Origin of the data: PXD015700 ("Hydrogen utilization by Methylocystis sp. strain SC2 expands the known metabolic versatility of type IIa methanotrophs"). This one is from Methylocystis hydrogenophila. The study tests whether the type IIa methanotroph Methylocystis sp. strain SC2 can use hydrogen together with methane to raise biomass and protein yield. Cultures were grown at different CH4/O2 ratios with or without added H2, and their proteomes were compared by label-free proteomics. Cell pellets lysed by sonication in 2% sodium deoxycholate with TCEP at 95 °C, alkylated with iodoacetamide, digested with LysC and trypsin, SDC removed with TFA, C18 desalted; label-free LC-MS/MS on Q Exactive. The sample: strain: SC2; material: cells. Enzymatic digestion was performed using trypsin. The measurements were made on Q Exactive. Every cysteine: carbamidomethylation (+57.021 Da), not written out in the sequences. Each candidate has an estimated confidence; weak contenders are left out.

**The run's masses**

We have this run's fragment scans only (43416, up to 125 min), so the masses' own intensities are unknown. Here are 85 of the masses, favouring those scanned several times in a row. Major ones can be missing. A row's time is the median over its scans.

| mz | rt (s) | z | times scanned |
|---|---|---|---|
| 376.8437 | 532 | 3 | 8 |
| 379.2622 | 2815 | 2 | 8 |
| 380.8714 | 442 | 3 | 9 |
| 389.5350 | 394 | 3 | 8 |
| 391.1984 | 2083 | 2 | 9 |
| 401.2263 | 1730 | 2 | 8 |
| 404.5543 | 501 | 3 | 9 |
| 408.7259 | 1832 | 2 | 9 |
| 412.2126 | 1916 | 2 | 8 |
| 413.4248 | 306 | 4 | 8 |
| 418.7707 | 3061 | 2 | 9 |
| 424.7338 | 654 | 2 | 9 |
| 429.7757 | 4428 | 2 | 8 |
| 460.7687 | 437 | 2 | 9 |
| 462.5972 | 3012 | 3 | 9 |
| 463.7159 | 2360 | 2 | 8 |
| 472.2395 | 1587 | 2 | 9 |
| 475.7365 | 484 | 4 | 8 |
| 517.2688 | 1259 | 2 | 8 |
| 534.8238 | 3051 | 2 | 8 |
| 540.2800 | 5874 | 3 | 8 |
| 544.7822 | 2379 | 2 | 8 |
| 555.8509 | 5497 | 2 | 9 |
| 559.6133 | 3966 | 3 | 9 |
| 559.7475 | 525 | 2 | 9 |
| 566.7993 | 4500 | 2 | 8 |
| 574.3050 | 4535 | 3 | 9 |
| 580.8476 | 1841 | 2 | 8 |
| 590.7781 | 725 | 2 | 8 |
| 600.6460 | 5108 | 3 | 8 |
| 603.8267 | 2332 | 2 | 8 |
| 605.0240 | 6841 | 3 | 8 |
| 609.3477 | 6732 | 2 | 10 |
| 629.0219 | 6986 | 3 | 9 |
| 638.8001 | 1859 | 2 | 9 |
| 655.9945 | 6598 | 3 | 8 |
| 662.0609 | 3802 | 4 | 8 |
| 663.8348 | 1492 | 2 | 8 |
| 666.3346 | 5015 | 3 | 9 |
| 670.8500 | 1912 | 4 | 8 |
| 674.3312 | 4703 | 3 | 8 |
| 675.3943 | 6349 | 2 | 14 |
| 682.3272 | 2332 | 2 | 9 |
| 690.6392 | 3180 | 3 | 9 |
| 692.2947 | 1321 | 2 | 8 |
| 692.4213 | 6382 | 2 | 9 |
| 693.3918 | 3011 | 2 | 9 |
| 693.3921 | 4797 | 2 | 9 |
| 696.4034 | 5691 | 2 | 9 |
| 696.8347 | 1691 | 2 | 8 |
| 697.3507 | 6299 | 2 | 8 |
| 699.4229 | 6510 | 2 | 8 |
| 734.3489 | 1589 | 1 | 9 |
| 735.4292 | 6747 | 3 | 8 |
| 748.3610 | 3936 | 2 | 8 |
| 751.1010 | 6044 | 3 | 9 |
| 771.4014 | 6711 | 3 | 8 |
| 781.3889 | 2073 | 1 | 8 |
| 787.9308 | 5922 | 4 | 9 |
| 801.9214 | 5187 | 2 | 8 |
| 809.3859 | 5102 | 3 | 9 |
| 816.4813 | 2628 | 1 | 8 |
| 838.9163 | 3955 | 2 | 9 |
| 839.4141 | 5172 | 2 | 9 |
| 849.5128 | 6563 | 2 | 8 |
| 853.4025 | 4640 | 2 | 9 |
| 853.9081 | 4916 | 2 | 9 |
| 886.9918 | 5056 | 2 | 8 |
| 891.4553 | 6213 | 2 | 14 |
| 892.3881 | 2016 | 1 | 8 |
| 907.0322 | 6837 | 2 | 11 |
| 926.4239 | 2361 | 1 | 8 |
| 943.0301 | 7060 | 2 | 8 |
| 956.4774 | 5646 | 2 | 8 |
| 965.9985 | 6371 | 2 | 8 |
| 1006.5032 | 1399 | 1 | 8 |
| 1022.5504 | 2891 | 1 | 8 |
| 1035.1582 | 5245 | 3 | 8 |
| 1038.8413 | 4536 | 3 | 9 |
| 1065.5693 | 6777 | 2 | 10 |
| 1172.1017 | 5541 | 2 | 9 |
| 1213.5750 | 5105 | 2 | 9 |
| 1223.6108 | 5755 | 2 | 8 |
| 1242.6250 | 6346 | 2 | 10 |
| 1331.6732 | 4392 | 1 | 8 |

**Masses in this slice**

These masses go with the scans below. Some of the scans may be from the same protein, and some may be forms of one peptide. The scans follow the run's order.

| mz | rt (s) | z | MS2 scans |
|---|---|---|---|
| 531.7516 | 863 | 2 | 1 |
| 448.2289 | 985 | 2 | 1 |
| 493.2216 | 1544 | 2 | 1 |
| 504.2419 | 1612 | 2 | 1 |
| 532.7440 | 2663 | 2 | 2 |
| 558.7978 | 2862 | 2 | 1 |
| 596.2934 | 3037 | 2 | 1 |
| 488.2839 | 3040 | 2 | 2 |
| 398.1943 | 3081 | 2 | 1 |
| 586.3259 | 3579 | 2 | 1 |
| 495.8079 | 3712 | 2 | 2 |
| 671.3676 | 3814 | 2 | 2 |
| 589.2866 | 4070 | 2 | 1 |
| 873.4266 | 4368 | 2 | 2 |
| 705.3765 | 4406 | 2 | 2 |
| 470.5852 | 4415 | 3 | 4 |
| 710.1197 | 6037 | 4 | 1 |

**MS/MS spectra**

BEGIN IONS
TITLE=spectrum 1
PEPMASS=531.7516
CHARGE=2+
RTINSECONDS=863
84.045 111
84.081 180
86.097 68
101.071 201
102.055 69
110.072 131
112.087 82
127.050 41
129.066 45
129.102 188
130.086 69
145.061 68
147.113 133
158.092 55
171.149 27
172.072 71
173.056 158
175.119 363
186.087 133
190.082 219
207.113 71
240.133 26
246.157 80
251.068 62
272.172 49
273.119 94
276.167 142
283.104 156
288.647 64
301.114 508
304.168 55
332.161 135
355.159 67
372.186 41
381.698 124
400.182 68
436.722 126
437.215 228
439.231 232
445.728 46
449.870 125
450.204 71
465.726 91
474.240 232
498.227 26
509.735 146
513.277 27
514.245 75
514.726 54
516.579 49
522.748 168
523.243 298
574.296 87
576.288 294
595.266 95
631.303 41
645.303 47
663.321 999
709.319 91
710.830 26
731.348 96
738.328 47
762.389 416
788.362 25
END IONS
Possible identities:
* DGQVSHYTR (0.99)
What each peak is:
| m/z | ion |
|---|---|
| 84.045 | Imm-Q-17 |
| 101.071 | Imm-Q |
| 110.072 | Imm-H |
| 112.087 | Imm-R-17 |
| 145.061 | a2 |
| 158.092 | y1-17 |
| 173.056 | b2 |
| 175.119 | y1 |
| 186.087 | internal GQ |
| 273.119 | a3 |
| 276.167 | y2 |
| 283.104 | b3-18 |
| 288.647 | y4^2 |
| 301.114 | b3 |
| 332.161 | y5^2 |
| 372.186 | a4 |
| 381.698 | y6^2 |
| 400.182 | b4 |
| 436.722 | y7-18^2 |
| 437.215 | y7-17^2 |
| 439.231 | y3 |
| 445.728 | y7^2 |
| 465.726 | y8-17^2 |
| 474.240 | y8^2 |
| 522.748 | precursor-18^2 |
| 523.243 | precursor-17^2 |
| 576.288 | y4 |
| 645.303 | y5-18 |
| 663.321 | y5 |
| 762.389 | y6 |

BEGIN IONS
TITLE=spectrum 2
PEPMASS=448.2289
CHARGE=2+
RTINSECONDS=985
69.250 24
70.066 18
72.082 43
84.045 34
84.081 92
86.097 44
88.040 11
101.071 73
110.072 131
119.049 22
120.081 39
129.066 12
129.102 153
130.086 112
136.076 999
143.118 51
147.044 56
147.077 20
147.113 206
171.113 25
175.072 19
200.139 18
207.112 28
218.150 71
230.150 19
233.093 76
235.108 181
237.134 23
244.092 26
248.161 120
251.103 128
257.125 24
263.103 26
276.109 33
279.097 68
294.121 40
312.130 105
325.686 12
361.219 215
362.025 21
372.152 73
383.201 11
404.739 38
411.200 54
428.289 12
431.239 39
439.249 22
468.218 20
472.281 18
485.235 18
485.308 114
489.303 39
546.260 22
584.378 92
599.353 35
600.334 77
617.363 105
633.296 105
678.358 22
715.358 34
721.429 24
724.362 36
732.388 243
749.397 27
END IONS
Possible identities:
* YDQQITK (0.99)
What each peak is:
| m/z | ion |
|---|---|
| 84.045 | Imm-Q-17 |
| 84.081 | Imm-K-17 |
| 86.097 | Imm-L/I |
| 88.040 | Imm-D |
| 101.071 | Imm-Q |
| 129.102 | y1-18 |
| 130.086 | y1-17 |
| 136.076 | Imm-Y |
| 147.113 | y1 |
| 230.150 | y2-18 |
| 244.092 | internal DQ |
| 248.161 | y2 |
| 251.103 | a2 |
| 257.125 | internal QQ |
| 279.097 | b2 |
| 372.152 | internal DQQ |
| 472.281 | y4-17 |
| 485.235 | internal DQQI |
| 489.303 | y4 |
| 599.353 | y5-18 |
| 600.334 | y5-17 |
| 617.363 | y5 |
| 715.358 | y6-17 |
| 732.388 | y6 |

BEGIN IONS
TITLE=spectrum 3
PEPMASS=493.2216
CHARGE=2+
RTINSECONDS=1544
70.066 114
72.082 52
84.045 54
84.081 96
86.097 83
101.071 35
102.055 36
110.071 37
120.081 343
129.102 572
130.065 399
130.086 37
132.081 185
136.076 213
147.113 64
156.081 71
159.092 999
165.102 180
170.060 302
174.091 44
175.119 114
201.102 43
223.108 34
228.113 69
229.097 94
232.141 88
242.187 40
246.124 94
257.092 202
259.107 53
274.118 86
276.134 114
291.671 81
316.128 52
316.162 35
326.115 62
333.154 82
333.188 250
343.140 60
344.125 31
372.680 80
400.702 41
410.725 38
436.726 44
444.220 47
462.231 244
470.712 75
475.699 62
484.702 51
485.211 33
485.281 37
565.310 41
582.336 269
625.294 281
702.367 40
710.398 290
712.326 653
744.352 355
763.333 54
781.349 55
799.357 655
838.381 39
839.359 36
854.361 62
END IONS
Possible identities:
* WSSYETGR (0.99)
What each peak is:
| m/z | ion |
|---|---|
| 84.045 | Imm-E-18 |
| 102.055 | Imm-E |
| 136.076 | Imm-Y |
| 159.092 | Imm-W |
| 175.119 | y1 |
| 223.108 | y4-17^2 |
| 232.141 | y2 |
| 246.124 | a2 |
| 274.118 | b2 |
| 316.162 | y3-17 |
| 333.154 | a3 |
| 333.188 | y3 |
| 343.140 | b3-18 |
| 444.220 | y4-18 |
| 462.231 | y4 |
| 625.294 | y5 |
| 712.326 | y6 |
| 781.349 | y7-18 |
| 799.357 | y7 |

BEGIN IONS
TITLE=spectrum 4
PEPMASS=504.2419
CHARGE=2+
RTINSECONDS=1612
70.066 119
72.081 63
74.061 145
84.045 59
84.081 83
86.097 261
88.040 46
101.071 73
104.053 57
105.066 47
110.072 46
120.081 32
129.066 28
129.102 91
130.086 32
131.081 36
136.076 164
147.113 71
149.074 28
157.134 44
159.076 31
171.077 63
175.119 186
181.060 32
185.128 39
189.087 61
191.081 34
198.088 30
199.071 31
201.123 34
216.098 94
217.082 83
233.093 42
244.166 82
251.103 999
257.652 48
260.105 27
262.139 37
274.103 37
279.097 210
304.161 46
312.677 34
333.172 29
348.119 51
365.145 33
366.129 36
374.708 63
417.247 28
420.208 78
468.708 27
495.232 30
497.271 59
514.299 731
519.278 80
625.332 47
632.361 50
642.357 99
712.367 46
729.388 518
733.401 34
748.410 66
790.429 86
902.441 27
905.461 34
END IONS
Possible identities: unknown
Several fragments fit a peptide of similar m/z: TDGTLVSADK (2+, m/z 503.75): y1 147.113, b2 217.082, y2 262.139, b3 274.103, y4 420.208, y5 519.278, y6 632.361, y8 790.429, y9 905.461

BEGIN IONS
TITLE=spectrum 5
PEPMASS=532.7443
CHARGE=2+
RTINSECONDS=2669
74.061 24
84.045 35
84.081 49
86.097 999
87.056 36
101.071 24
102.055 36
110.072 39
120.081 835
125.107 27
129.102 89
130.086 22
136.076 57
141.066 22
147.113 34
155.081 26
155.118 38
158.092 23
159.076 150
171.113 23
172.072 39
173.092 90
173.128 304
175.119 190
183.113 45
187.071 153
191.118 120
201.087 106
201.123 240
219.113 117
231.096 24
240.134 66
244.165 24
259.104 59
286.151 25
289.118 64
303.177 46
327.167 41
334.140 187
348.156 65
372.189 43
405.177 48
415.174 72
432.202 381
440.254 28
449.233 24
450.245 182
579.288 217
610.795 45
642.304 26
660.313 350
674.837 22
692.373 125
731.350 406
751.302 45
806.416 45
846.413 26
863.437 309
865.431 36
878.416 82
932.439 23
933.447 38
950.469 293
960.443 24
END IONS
Possible identities:
* DAFAEVPCR (0.99)
What each peak is:
| m/z | ion |
|---|---|
| 84.045 | Imm-E-18 |
| 102.055 | Imm-E |
| 120.081 | Imm-F |
| 158.092 | y1-17 |
| 159.076 | a2 |
| 175.119 | y1 |
| 187.071 | b2 |
| 334.140 | b3 |
| 348.156 | internal FAE |
| 405.177 | b4 |
| 415.174 | y3-17 |
| 432.202 | y3 |
| 642.304 | y5-18 |
| 660.313 | y5 |
| 731.350 | y6 |
| 878.416 | y7 |
Looks chimeric with: LSGNLEFQR (2+, m/z 532.28): b2 201.123, y2 303.177, b4 372.189, y3 450.245, y4 579.288, y5 692.373, y6 806.416, y7 863.437, y8 950.469

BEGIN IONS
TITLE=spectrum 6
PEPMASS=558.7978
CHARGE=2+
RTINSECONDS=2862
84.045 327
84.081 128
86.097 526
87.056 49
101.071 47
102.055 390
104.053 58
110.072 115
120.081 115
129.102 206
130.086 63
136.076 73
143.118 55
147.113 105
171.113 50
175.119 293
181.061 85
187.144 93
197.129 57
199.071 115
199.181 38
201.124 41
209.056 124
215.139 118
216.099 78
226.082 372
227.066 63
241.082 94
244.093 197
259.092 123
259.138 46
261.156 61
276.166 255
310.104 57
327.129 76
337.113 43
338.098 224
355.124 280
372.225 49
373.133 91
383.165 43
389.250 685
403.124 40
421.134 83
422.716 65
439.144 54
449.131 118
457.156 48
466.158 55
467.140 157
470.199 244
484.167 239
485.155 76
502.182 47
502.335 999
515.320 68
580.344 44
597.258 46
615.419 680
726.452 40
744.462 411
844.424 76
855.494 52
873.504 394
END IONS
Possible identities:
* ENEEIILTR (0.99)
What each peak is:
| m/z | ion |
|---|---|
| 84.045 | Imm-E-18 |
| 86.097 | Imm-L/I |
| 87.056 | Imm-N |
| 102.055 | a1 |
| 175.119 | y1 |
| 187.144 | internal LT-28 |
| 197.129 | internal LT-18 |
| 215.139 | internal LT |
| 216.099 | a2 |
| 226.082 | b2-18 |
| 227.066 | b2-17 |
| 241.082 | internal EE-18 |
| 244.093 | b2 |
| 259.092 | internal EE |
| 259.138 | y2-17 |
| 276.166 | y2 |
| 355.124 | b3-18 |
| 372.225 | y3-17 |
| 373.133 | b3 |
| 389.250 | y3 |
| 484.167 | b4-18 |
| 485.155 | b4-17 |
| 502.182 | b4 |
| 502.335 | y4 |
| 615.419 | y5 |
| 726.452 | y6-18 |
| 744.462 | y6 |
| 855.494 | y7-18 |
| 873.504 | y7 |

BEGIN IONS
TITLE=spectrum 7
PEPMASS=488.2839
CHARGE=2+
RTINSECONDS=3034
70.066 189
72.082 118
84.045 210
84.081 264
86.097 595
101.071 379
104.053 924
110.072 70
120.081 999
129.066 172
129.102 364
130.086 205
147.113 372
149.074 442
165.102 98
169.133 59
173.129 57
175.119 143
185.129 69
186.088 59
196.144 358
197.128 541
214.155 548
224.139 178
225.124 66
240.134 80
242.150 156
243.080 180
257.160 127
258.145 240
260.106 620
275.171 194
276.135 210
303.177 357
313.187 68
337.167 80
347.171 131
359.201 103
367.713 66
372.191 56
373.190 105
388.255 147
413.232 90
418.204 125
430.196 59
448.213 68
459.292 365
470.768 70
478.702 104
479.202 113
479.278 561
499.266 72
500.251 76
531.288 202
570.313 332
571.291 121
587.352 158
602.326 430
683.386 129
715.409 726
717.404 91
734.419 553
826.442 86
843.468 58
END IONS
Possible identities:
* QIFQALQK (0.99)
What each peak is:
| m/z | ion |
|---|---|
| 84.045 | Imm-Q-17 |
| 84.081 | Imm-K-17 |
| 86.097 | Imm-L/I |
| 101.071 | a1 |
| 120.081 | Imm-F |
| 129.102 | y1-18 |
| 130.086 | y1-17 |
| 147.113 | y1 |
| 185.129 | internal AL |
| 214.155 | a2 |
| 224.139 | b2-18 |
| 225.124 | b2-17 |
| 242.150 | b2 |
| 257.160 | y2-18 |
| 258.145 | y2-17 |
| 275.171 | y2 |
| 276.135 | internal FQ |
| 313.187 | internal QAL |
| 347.171 | internal FQA |
| 359.201 | y6-17^2 |
| 367.713 | y6^2 |
| 372.191 | b3-17 |
| 388.255 | y3 |
| 459.292 | y4 |
| 479.278 | precursor-18^2 |
| 499.266 | b4-18 |
| 500.251 | b4-17 |
| 571.291 | b5-17 |
| 587.352 | y5 |
| 683.386 | b6-18 |
| 734.419 | y6 |
Looks chimeric with: MQLALDAGR (2+, m/z 487.76): y1 175.119, b2 260.106, y3 303.177, b3 373.190, y4 418.204, y5 531.288, y6 602.326, y7 715.409, y8 843.468

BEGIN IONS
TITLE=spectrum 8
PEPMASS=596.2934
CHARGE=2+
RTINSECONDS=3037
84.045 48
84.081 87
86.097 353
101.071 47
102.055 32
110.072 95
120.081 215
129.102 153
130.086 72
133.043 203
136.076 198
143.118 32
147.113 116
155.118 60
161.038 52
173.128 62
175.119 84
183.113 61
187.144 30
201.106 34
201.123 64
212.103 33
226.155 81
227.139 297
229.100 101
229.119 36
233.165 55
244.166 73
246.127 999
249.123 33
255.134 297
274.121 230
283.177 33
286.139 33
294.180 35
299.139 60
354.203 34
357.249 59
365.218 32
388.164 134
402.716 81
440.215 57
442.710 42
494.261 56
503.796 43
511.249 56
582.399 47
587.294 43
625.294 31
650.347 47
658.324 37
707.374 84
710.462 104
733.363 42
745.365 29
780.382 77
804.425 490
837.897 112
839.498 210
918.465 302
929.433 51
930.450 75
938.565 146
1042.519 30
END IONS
Possible identities:
* CINPGGVEAFK (0.99)
What each peak is:
| m/z | ion |
|---|---|
| 84.045 | Imm-E-18 |
| 84.081 | Imm-K-17 |
| 86.097 | Imm-L/I |
| 102.055 | Imm-E |
| 120.081 | Imm-F |
| 129.102 | y1-18 |
| 130.086 | y1-17 |
| 133.043 | a1 |
| 147.113 | y1 |
| 201.123 | internal VE-28 |
| 212.103 | internal NP |
| 229.119 | internal VE |
| 246.127 | a2 |
| 274.121 | b2 |
| 286.139 | internal GVE |
| 294.180 | y2 |
| 365.218 | y3 |
| 388.164 | b3 |
| 402.716 | y8^2 |
| 440.215 | internal PGGVE |
| 494.261 | y4 |
| 511.249 | internal PGGVEA |
| 587.294 | precursor-18^2 |
| 650.347 | y6 |
| 707.374 | y7 |
| 804.425 | y8 |
| 918.465 | y9 |

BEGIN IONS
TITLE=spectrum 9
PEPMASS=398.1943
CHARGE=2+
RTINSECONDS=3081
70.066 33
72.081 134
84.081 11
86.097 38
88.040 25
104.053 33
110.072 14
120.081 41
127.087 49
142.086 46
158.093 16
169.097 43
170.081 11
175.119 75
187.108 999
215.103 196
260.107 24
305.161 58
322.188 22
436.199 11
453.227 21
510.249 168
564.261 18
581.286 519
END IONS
Possible identities:
* DVAGMFR (0.99)
What each peak is:
| m/z | ion |
|---|---|
| 72.081 | Imm-V |
| 88.040 | a1 |
| 104.053 | Imm-M |
| 120.081 | Imm-F |
| 158.093 | y1-17 |
| 175.119 | y1 |
| 187.108 | a2 |
| 215.103 | b2 |
| 260.107 | internal AGM |
| 305.161 | y2-17 |
| 322.188 | y2 |
| 436.199 | y3-17 |
| 453.227 | y3 |
| 510.249 | y4 |
| 564.261 | y5-17 |
| 581.286 | y5 |

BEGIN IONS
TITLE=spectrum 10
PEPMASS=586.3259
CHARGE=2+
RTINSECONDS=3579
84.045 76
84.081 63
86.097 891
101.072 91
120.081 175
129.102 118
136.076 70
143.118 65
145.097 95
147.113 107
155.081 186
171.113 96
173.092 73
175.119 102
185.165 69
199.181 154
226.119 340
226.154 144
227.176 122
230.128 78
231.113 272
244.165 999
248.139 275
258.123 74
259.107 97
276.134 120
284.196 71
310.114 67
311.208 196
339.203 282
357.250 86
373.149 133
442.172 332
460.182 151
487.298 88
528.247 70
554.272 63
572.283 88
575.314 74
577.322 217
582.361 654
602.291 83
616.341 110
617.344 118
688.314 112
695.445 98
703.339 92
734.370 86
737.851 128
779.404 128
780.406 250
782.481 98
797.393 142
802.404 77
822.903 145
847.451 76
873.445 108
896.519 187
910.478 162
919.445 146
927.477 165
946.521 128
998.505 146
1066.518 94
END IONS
Possible identities:
* QFNSLPGALPK (0.50)
* QFNSLPGAIPK (0.50)
I/L variants: identical fragment masses.
What each peak is under the best match:
| m/z | ion |
|---|---|
| 84.045 | Imm-Q-17 |
| 84.081 | Imm-K-17 |
| 86.097 | Imm-L/I |
| 101.072 | a1 |
| 120.081 | Imm-F |
| 129.102 | y1-18 |
| 147.113 | y1 |
| 155.081 | internal PG |
| 226.119 | internal PGA |
| 226.154 | y2-18 |
| 244.165 | y2 |
| 248.139 | a2 |
| 258.123 | b2-18 |
| 259.107 | b2-17 |
| 276.134 | b2 |
| 339.203 | internal LPGA |
| 357.250 | y3 |
| 373.149 | b3-17 |
| 460.182 | b4-17 |
| 572.283 | b5-18 |
| 577.322 | precursor-18^2 |
| 582.361 | y6 |
| 695.445 | y7 |
| 782.481 | y8 |
| 797.393 | b8-18 |
| 896.519 | y9 |
| 910.478 | b9-18 |

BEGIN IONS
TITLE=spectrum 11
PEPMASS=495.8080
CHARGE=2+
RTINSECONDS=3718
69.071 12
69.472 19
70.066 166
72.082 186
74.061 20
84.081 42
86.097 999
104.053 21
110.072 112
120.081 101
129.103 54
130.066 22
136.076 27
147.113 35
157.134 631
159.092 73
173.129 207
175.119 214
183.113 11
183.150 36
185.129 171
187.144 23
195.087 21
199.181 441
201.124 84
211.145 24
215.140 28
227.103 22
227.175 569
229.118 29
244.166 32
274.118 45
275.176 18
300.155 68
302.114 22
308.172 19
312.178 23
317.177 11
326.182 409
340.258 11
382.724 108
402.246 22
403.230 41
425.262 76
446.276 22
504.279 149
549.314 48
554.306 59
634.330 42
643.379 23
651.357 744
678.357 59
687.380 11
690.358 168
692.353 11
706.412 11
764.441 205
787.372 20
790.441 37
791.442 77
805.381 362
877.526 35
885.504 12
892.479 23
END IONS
Possible identities:
* LLLPELHR (0.99)
What each peak is:
| m/z | ion |
|---|---|
| 70.066 | Imm-P |
| 86.097 | Imm-L/I |
| 110.072 | Imm-H |
| 175.119 | y1 |
| 183.150 | internal LP-28 |
| 199.181 | a2 |
| 211.145 | internal LP |
| 227.103 | internal PE |
| 227.175 | b2 |
| 312.178 | y2 |
| 317.177 | y5-18^2 |
| 326.182 | y5^2 |
| 340.258 | b3 |
| 382.724 | y6^2 |
| 425.262 | y3 |
| 554.306 | y4 |
| 634.330 | y5-17 |
| 651.357 | y5 |
| 764.441 | y6 |
| 877.526 | y7 |

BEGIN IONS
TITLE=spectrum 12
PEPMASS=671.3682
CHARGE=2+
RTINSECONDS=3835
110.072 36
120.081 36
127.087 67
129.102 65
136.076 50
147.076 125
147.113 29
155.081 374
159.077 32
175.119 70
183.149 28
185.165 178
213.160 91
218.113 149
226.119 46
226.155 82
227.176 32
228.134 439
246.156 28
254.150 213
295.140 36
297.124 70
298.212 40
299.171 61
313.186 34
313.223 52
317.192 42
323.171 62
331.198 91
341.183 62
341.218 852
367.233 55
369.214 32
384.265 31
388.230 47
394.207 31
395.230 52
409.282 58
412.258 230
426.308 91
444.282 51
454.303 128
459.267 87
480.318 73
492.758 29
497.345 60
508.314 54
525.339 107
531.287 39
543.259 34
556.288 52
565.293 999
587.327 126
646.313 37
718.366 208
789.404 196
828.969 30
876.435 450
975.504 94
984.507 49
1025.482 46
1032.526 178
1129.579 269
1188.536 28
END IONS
Possible identities:
* VLPGVSAMQAAAAR (0.90)
* VIPGVSAMQAAAAR (0.05)
I/L variants: identical fragment masses.
What each peak is under the best match:
| m/z | ion |
|---|---|
| 127.087 | internal PG-28 |
| 155.081 | internal PG |
| 159.077 | internal SA |
| 175.119 | y1 |
| 185.165 | a2 |
| 213.160 | b2 |
| 246.156 | y2 |
| 254.150 | internal PGV |
| 317.192 | y3 |
| 341.183 | internal PGVS |
| 367.233 | b4 |
| 388.230 | y4 |
| 459.267 | y5 |
| 543.259 | internal PGVSAM |
| 556.288 | y12-18^2 |
| 565.293 | y12^2 |
| 587.327 | y6 |
| 718.366 | y7 |
| 789.404 | y8 |
| 876.435 | y9 |
| 975.504 | y10 |
| 1032.526 | y11 |
| 1129.579 | y12 |

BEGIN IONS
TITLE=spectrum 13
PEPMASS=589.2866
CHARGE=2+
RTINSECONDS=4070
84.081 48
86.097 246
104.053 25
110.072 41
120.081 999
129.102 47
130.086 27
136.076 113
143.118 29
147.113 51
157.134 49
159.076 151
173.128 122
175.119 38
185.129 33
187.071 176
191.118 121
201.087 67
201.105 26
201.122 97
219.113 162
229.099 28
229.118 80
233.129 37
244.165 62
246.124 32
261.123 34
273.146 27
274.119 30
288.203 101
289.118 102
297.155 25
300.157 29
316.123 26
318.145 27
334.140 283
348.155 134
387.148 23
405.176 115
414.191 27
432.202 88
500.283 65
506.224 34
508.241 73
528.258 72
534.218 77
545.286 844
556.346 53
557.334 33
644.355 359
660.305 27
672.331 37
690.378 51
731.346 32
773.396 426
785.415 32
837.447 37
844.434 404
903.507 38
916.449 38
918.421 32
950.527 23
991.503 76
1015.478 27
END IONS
Compared with scan 5, the neutral mass is about 113.08 Da heavier. The peaks in common include scan 5's b2, b3 and b4. Moved by the same mass: scan 5's y1 to 288.203 (y2 here), y3 to 545.286 (y4 here), y5 to 773.396 (y6 here), y6 to 844.434 (y7 here), y7 to 991.503 (y8 here).
Possible identities:
* DAFAEVPCRI (0.99)
What each peak is:
| m/z | ion |
|---|---|
| 86.097 | Imm-L/I |
| 120.081 | Imm-F |
| 159.076 | a2 |
| 187.071 | b2 |
| 191.118 | internal AF-28 |
| 201.087 | internal AE |
| 201.122 | internal EV-28 |
| 219.113 | internal AF |
| 229.118 | internal EV |
| 288.203 | y2 |
| 300.157 | internal AEV |
| 334.140 | b3 |
| 348.155 | internal FAE |
| 405.176 | b4 |
| 414.191 | internal PCR |
| 506.224 | a5 |
| 528.258 | y4-17 |
| 534.218 | b5 |
| 545.286 | y4 |
| 644.355 | y5 |
| 773.396 | y6 |
| 844.434 | y7 |
| 991.503 | y8 |

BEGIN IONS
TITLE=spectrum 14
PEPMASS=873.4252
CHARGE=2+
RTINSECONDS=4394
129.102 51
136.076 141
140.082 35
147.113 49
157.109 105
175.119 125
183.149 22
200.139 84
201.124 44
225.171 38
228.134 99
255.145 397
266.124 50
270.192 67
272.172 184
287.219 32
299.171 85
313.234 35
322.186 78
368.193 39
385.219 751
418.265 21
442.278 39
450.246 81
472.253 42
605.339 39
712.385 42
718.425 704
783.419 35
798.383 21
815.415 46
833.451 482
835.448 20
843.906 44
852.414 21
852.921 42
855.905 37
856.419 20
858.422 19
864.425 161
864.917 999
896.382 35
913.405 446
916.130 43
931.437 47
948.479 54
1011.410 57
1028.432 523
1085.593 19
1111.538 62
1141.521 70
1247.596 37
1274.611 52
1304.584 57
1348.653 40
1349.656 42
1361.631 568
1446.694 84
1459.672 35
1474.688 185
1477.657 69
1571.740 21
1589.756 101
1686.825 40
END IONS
Possible identities:
* RLDSYYDDLYGLPR (0.99)
What each peak is:
| m/z | ion |
|---|---|
| 136.076 | Imm-Y |
| 157.109 | y1-18 |
| 175.119 | y1 |
| 255.145 | y2-17 |
| 270.192 | b2 |
| 272.172 | y2 |
| 368.193 | b3-17 |
| 385.219 | b3 |
| 442.278 | y4 |
| 472.253 | b4 |
| 605.339 | y5 |
| 718.425 | y6 |
| 798.383 | b6 |
| 833.451 | y7 |
| 864.425 | precursor-18^2 |
| 864.917 | precursor-17^2 |
| 896.382 | b7-17 |
| 913.405 | b7 |
| 948.479 | y8 |
| 1011.410 | b8-17 |
| 1028.432 | b8 |
| 1111.538 | y9 |
| 1141.521 | b9 |
| 1274.611 | y10 |
| 1304.584 | b10 |
| 1361.631 | y11 |
| 1446.694 | a12 |
| 1474.688 | b12 |
| 1571.740 | b13 |
| 1589.756 | y13 |

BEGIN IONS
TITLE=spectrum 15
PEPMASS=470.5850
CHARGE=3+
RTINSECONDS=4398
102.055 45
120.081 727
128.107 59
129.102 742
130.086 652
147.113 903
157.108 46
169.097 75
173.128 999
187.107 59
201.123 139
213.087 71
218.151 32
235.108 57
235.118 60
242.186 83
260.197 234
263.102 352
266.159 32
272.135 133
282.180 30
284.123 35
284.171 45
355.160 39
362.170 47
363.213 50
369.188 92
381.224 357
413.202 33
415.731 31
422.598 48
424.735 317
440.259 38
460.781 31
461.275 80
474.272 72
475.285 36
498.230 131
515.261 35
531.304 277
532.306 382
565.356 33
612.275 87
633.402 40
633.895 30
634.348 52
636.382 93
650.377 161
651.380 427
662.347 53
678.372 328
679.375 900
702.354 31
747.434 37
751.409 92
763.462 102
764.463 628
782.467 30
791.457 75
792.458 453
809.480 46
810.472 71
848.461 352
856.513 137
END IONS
Possible identities:
* SIFDVPDAALPHK (0.99)
What each peak is:
| m/z | ion |
|---|---|
| 120.081 | Imm-F |
| 129.102 | y1-18 |
| 130.086 | y1-17 |
| 147.113 | y1 |
| 173.128 | a2 |
| 201.123 | b2 |
| 213.087 | internal PD |
| 235.108 | internal FD-28 |
| 235.118 | internal PH |
| 263.102 | internal FD |
| 266.159 | y2-18 |
| 282.180 | internal ALP |
| 284.123 | internal PDA |
| 284.171 | y2 |
| 355.160 | internal PDAA |
| 362.170 | internal FDV |
| 363.213 | y3-18 |
| 381.224 | y3 |
| 415.731 | y8-18^2 |
| 424.735 | y8^2 |
| 474.272 | y9^2 |
| 636.382 | y6 |
| 751.409 | y7 |
| 848.461 | y8 |

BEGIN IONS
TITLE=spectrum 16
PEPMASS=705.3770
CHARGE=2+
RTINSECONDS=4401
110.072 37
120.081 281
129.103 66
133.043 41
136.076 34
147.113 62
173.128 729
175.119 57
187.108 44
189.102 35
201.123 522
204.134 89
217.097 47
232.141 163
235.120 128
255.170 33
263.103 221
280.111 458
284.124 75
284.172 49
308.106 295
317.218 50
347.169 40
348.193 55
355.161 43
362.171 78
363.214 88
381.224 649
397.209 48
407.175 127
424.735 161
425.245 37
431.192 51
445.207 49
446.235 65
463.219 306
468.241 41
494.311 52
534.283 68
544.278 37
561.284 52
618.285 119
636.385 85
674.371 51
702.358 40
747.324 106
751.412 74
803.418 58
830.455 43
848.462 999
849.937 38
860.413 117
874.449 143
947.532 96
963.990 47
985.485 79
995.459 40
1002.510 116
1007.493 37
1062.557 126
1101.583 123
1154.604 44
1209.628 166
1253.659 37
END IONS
The same neutral mass as scan 15, at another charge and at about the same time. Shared peaks include that scan's b2, y1, y2, y3, y6, y7, y8 and y8^2.
Possible identities:
* SIFDVPDAALPHK (0.99)
What each peak is:
| m/z | ion |
|---|---|
| 110.072 | Imm-H |
| 120.081 | Imm-F |
| 129.103 | y1-18 |
| 147.113 | y1 |
| 173.128 | a2 |
| 201.123 | b2 |
| 235.120 | internal PH |
| 263.103 | internal FD |
| 284.124 | internal PDA |
| 284.172 | y2 |
| 348.193 | b3 |
| 355.161 | internal PDAA |
| 362.171 | internal FDV |
| 363.214 | y3-18 |
| 381.224 | y3 |
| 424.735 | y8^2 |
| 445.207 | b4-18 |
| 463.219 | b4 |
| 494.311 | y4 |
| 544.278 | b5-18 |
| 636.385 | y6 |
| 751.412 | y7 |
| 830.455 | y8-18 |
| 848.462 | y8 |
| 947.532 | y9 |
| 1062.557 | y10 |
| 1209.628 | y11 |
Looks chimeric with: VSTQWRPGELVLEGDVDGR (3+, m/z 705.03): y1 175.119, b2 187.108, y2 232.141, y3 347.169, y4 446.235, y6 618.285, y7 747.324, y8 860.413, b11 1253.659

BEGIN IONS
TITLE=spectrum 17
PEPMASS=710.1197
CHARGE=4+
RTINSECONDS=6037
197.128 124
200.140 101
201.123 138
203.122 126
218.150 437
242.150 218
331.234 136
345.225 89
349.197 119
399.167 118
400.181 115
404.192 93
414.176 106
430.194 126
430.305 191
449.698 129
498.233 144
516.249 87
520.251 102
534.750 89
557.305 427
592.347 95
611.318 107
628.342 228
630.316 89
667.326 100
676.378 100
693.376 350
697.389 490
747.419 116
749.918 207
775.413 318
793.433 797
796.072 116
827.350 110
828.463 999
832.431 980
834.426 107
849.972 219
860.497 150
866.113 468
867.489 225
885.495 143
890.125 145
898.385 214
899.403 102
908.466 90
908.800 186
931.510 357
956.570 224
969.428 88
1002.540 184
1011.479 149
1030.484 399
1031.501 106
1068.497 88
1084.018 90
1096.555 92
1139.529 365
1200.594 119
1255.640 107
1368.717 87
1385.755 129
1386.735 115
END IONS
Possible identities:
* LGAPLGHDFCAISLSDNLKPWDVIAK (0.99)
What each peak is:
| m/z | ion |
|---|---|
| 200.140 | y2-18 |
| 201.123 | y2-17 |
| 218.150 | y2 |
| 242.150 | b3 |
| 331.234 | y3 |
| 399.167 | internal PWD |
| 430.194 | internal LSDN |
| 430.305 | y4 |
| 498.233 | internal PWDV |
| 520.251 | internal PLGHD |
| 534.750 | b10^2 |
| 592.347 | y10^2 |
| 611.318 | internal PWDVI |
| 693.376 | y12^2 |
| 749.918 | y13^2 |
| 793.433 | y14^2 |
| 796.072 | y21^3 |
| 828.463 | y7 |
| 849.972 | y15^2 |
| 866.113 | y23^3 |
| 885.495 | y16^2 |
| 908.466 | b9 |
| 908.800 | y25^3 |
| 1068.497 | b10 |
| 1096.555 | y19^2 |
| 1139.529 | b11 |
| 1368.717 | y12-17 |
| 1385.755 | y12 |
Looks chimeric with: MVGEVISGAADVAVGFAPDVAR (3+, m/z 711.03): y3 345.225, b5 516.249, y5 557.305, y6 628.342, y7 775.413, y8 832.431, y10 1002.540, b11 1030.484, b13 1200.594

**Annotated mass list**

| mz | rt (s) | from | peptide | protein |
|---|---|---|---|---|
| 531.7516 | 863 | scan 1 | DGQVSHYTR | Formylmethanofuran dehydrogenase subunit A (A0A3G8MBG9) |
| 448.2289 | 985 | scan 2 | YDQQITK | a variant or close relative of Formylmethanofuran dehydrogenase subunit A (A0A3G8MBG9) |
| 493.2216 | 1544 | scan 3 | WSSYETGR | Formylmethanofuran dehydrogenase subunit A (A0A3G8MBG9) |
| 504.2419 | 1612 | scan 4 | no label | - |
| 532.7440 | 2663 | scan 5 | DAFAEVPCR | Formylmethanofuran dehydrogenase subunit A (A0A3G8MBG9) |
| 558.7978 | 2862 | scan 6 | ENEEIILTR | cobJ |
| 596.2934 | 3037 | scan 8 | CINPGGVEAFK | Formylmethanofuran dehydrogenase subunit A (A0A3G8MBG9) |
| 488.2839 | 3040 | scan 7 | QIFQALQK | Formylmethanofuran dehydrogenase subunit A (A0A3G8MBG9) |
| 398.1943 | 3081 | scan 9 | DVAGMFR | Formylmethanofuran dehydrogenase subunit A (A0A3G8MBG9) |
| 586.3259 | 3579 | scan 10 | QFNSLPGALPK (I or L uncertain) | Formylmethanofuran dehydrogenase subunit A (A0A3G8MBG9) |
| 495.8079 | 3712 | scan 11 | LLLPELHR | Formylmethanofuran dehydrogenase subunit A (A0A3G8MBG9) |
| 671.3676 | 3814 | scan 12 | VLPGVSAMQAAAAR | cobJ |
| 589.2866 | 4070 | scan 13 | DAFAEVPCRI | Formylmethanofuran dehydrogenase subunit A (A0A3G8MBG9) |
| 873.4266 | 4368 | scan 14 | RLDSYYDDLYGLPR | Formylmethanofuran dehydrogenase subunit A (A0A3G8MBG9) |
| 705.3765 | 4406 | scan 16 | SIFDVPDAALPHK | a variant or close relative of Formylmethanofuran dehydrogenase subunit A (A0A3G8MBG9) |
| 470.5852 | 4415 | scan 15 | SIFDVPDAALPHK | a variant or close relative of Formylmethanofuran dehydrogenase subunit A (A0A3G8MBG9) |
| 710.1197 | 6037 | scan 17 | LGAPLGHDFCAISLSDNLKPWDVIAK | cobJ |

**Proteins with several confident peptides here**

- Scans 1, 2, 3, 5, 7, 8, 9, 10, 11, 13, 14, 15 and 16: 12 peptides of Formylmethanofuran dehydrogenase subunit A (EHO51_19140, A0A3G8MBG9, Methylocystis rosea) or of its close relatives.
- Scans 6, 12 and 17: 3 peptides of Precorrin-3B C(17)-methyltransferase (cobJ, A0ABX6EGX4, Methylocystis rosea). These scans cover residues 110-149 and 201-209 of its 250 residues.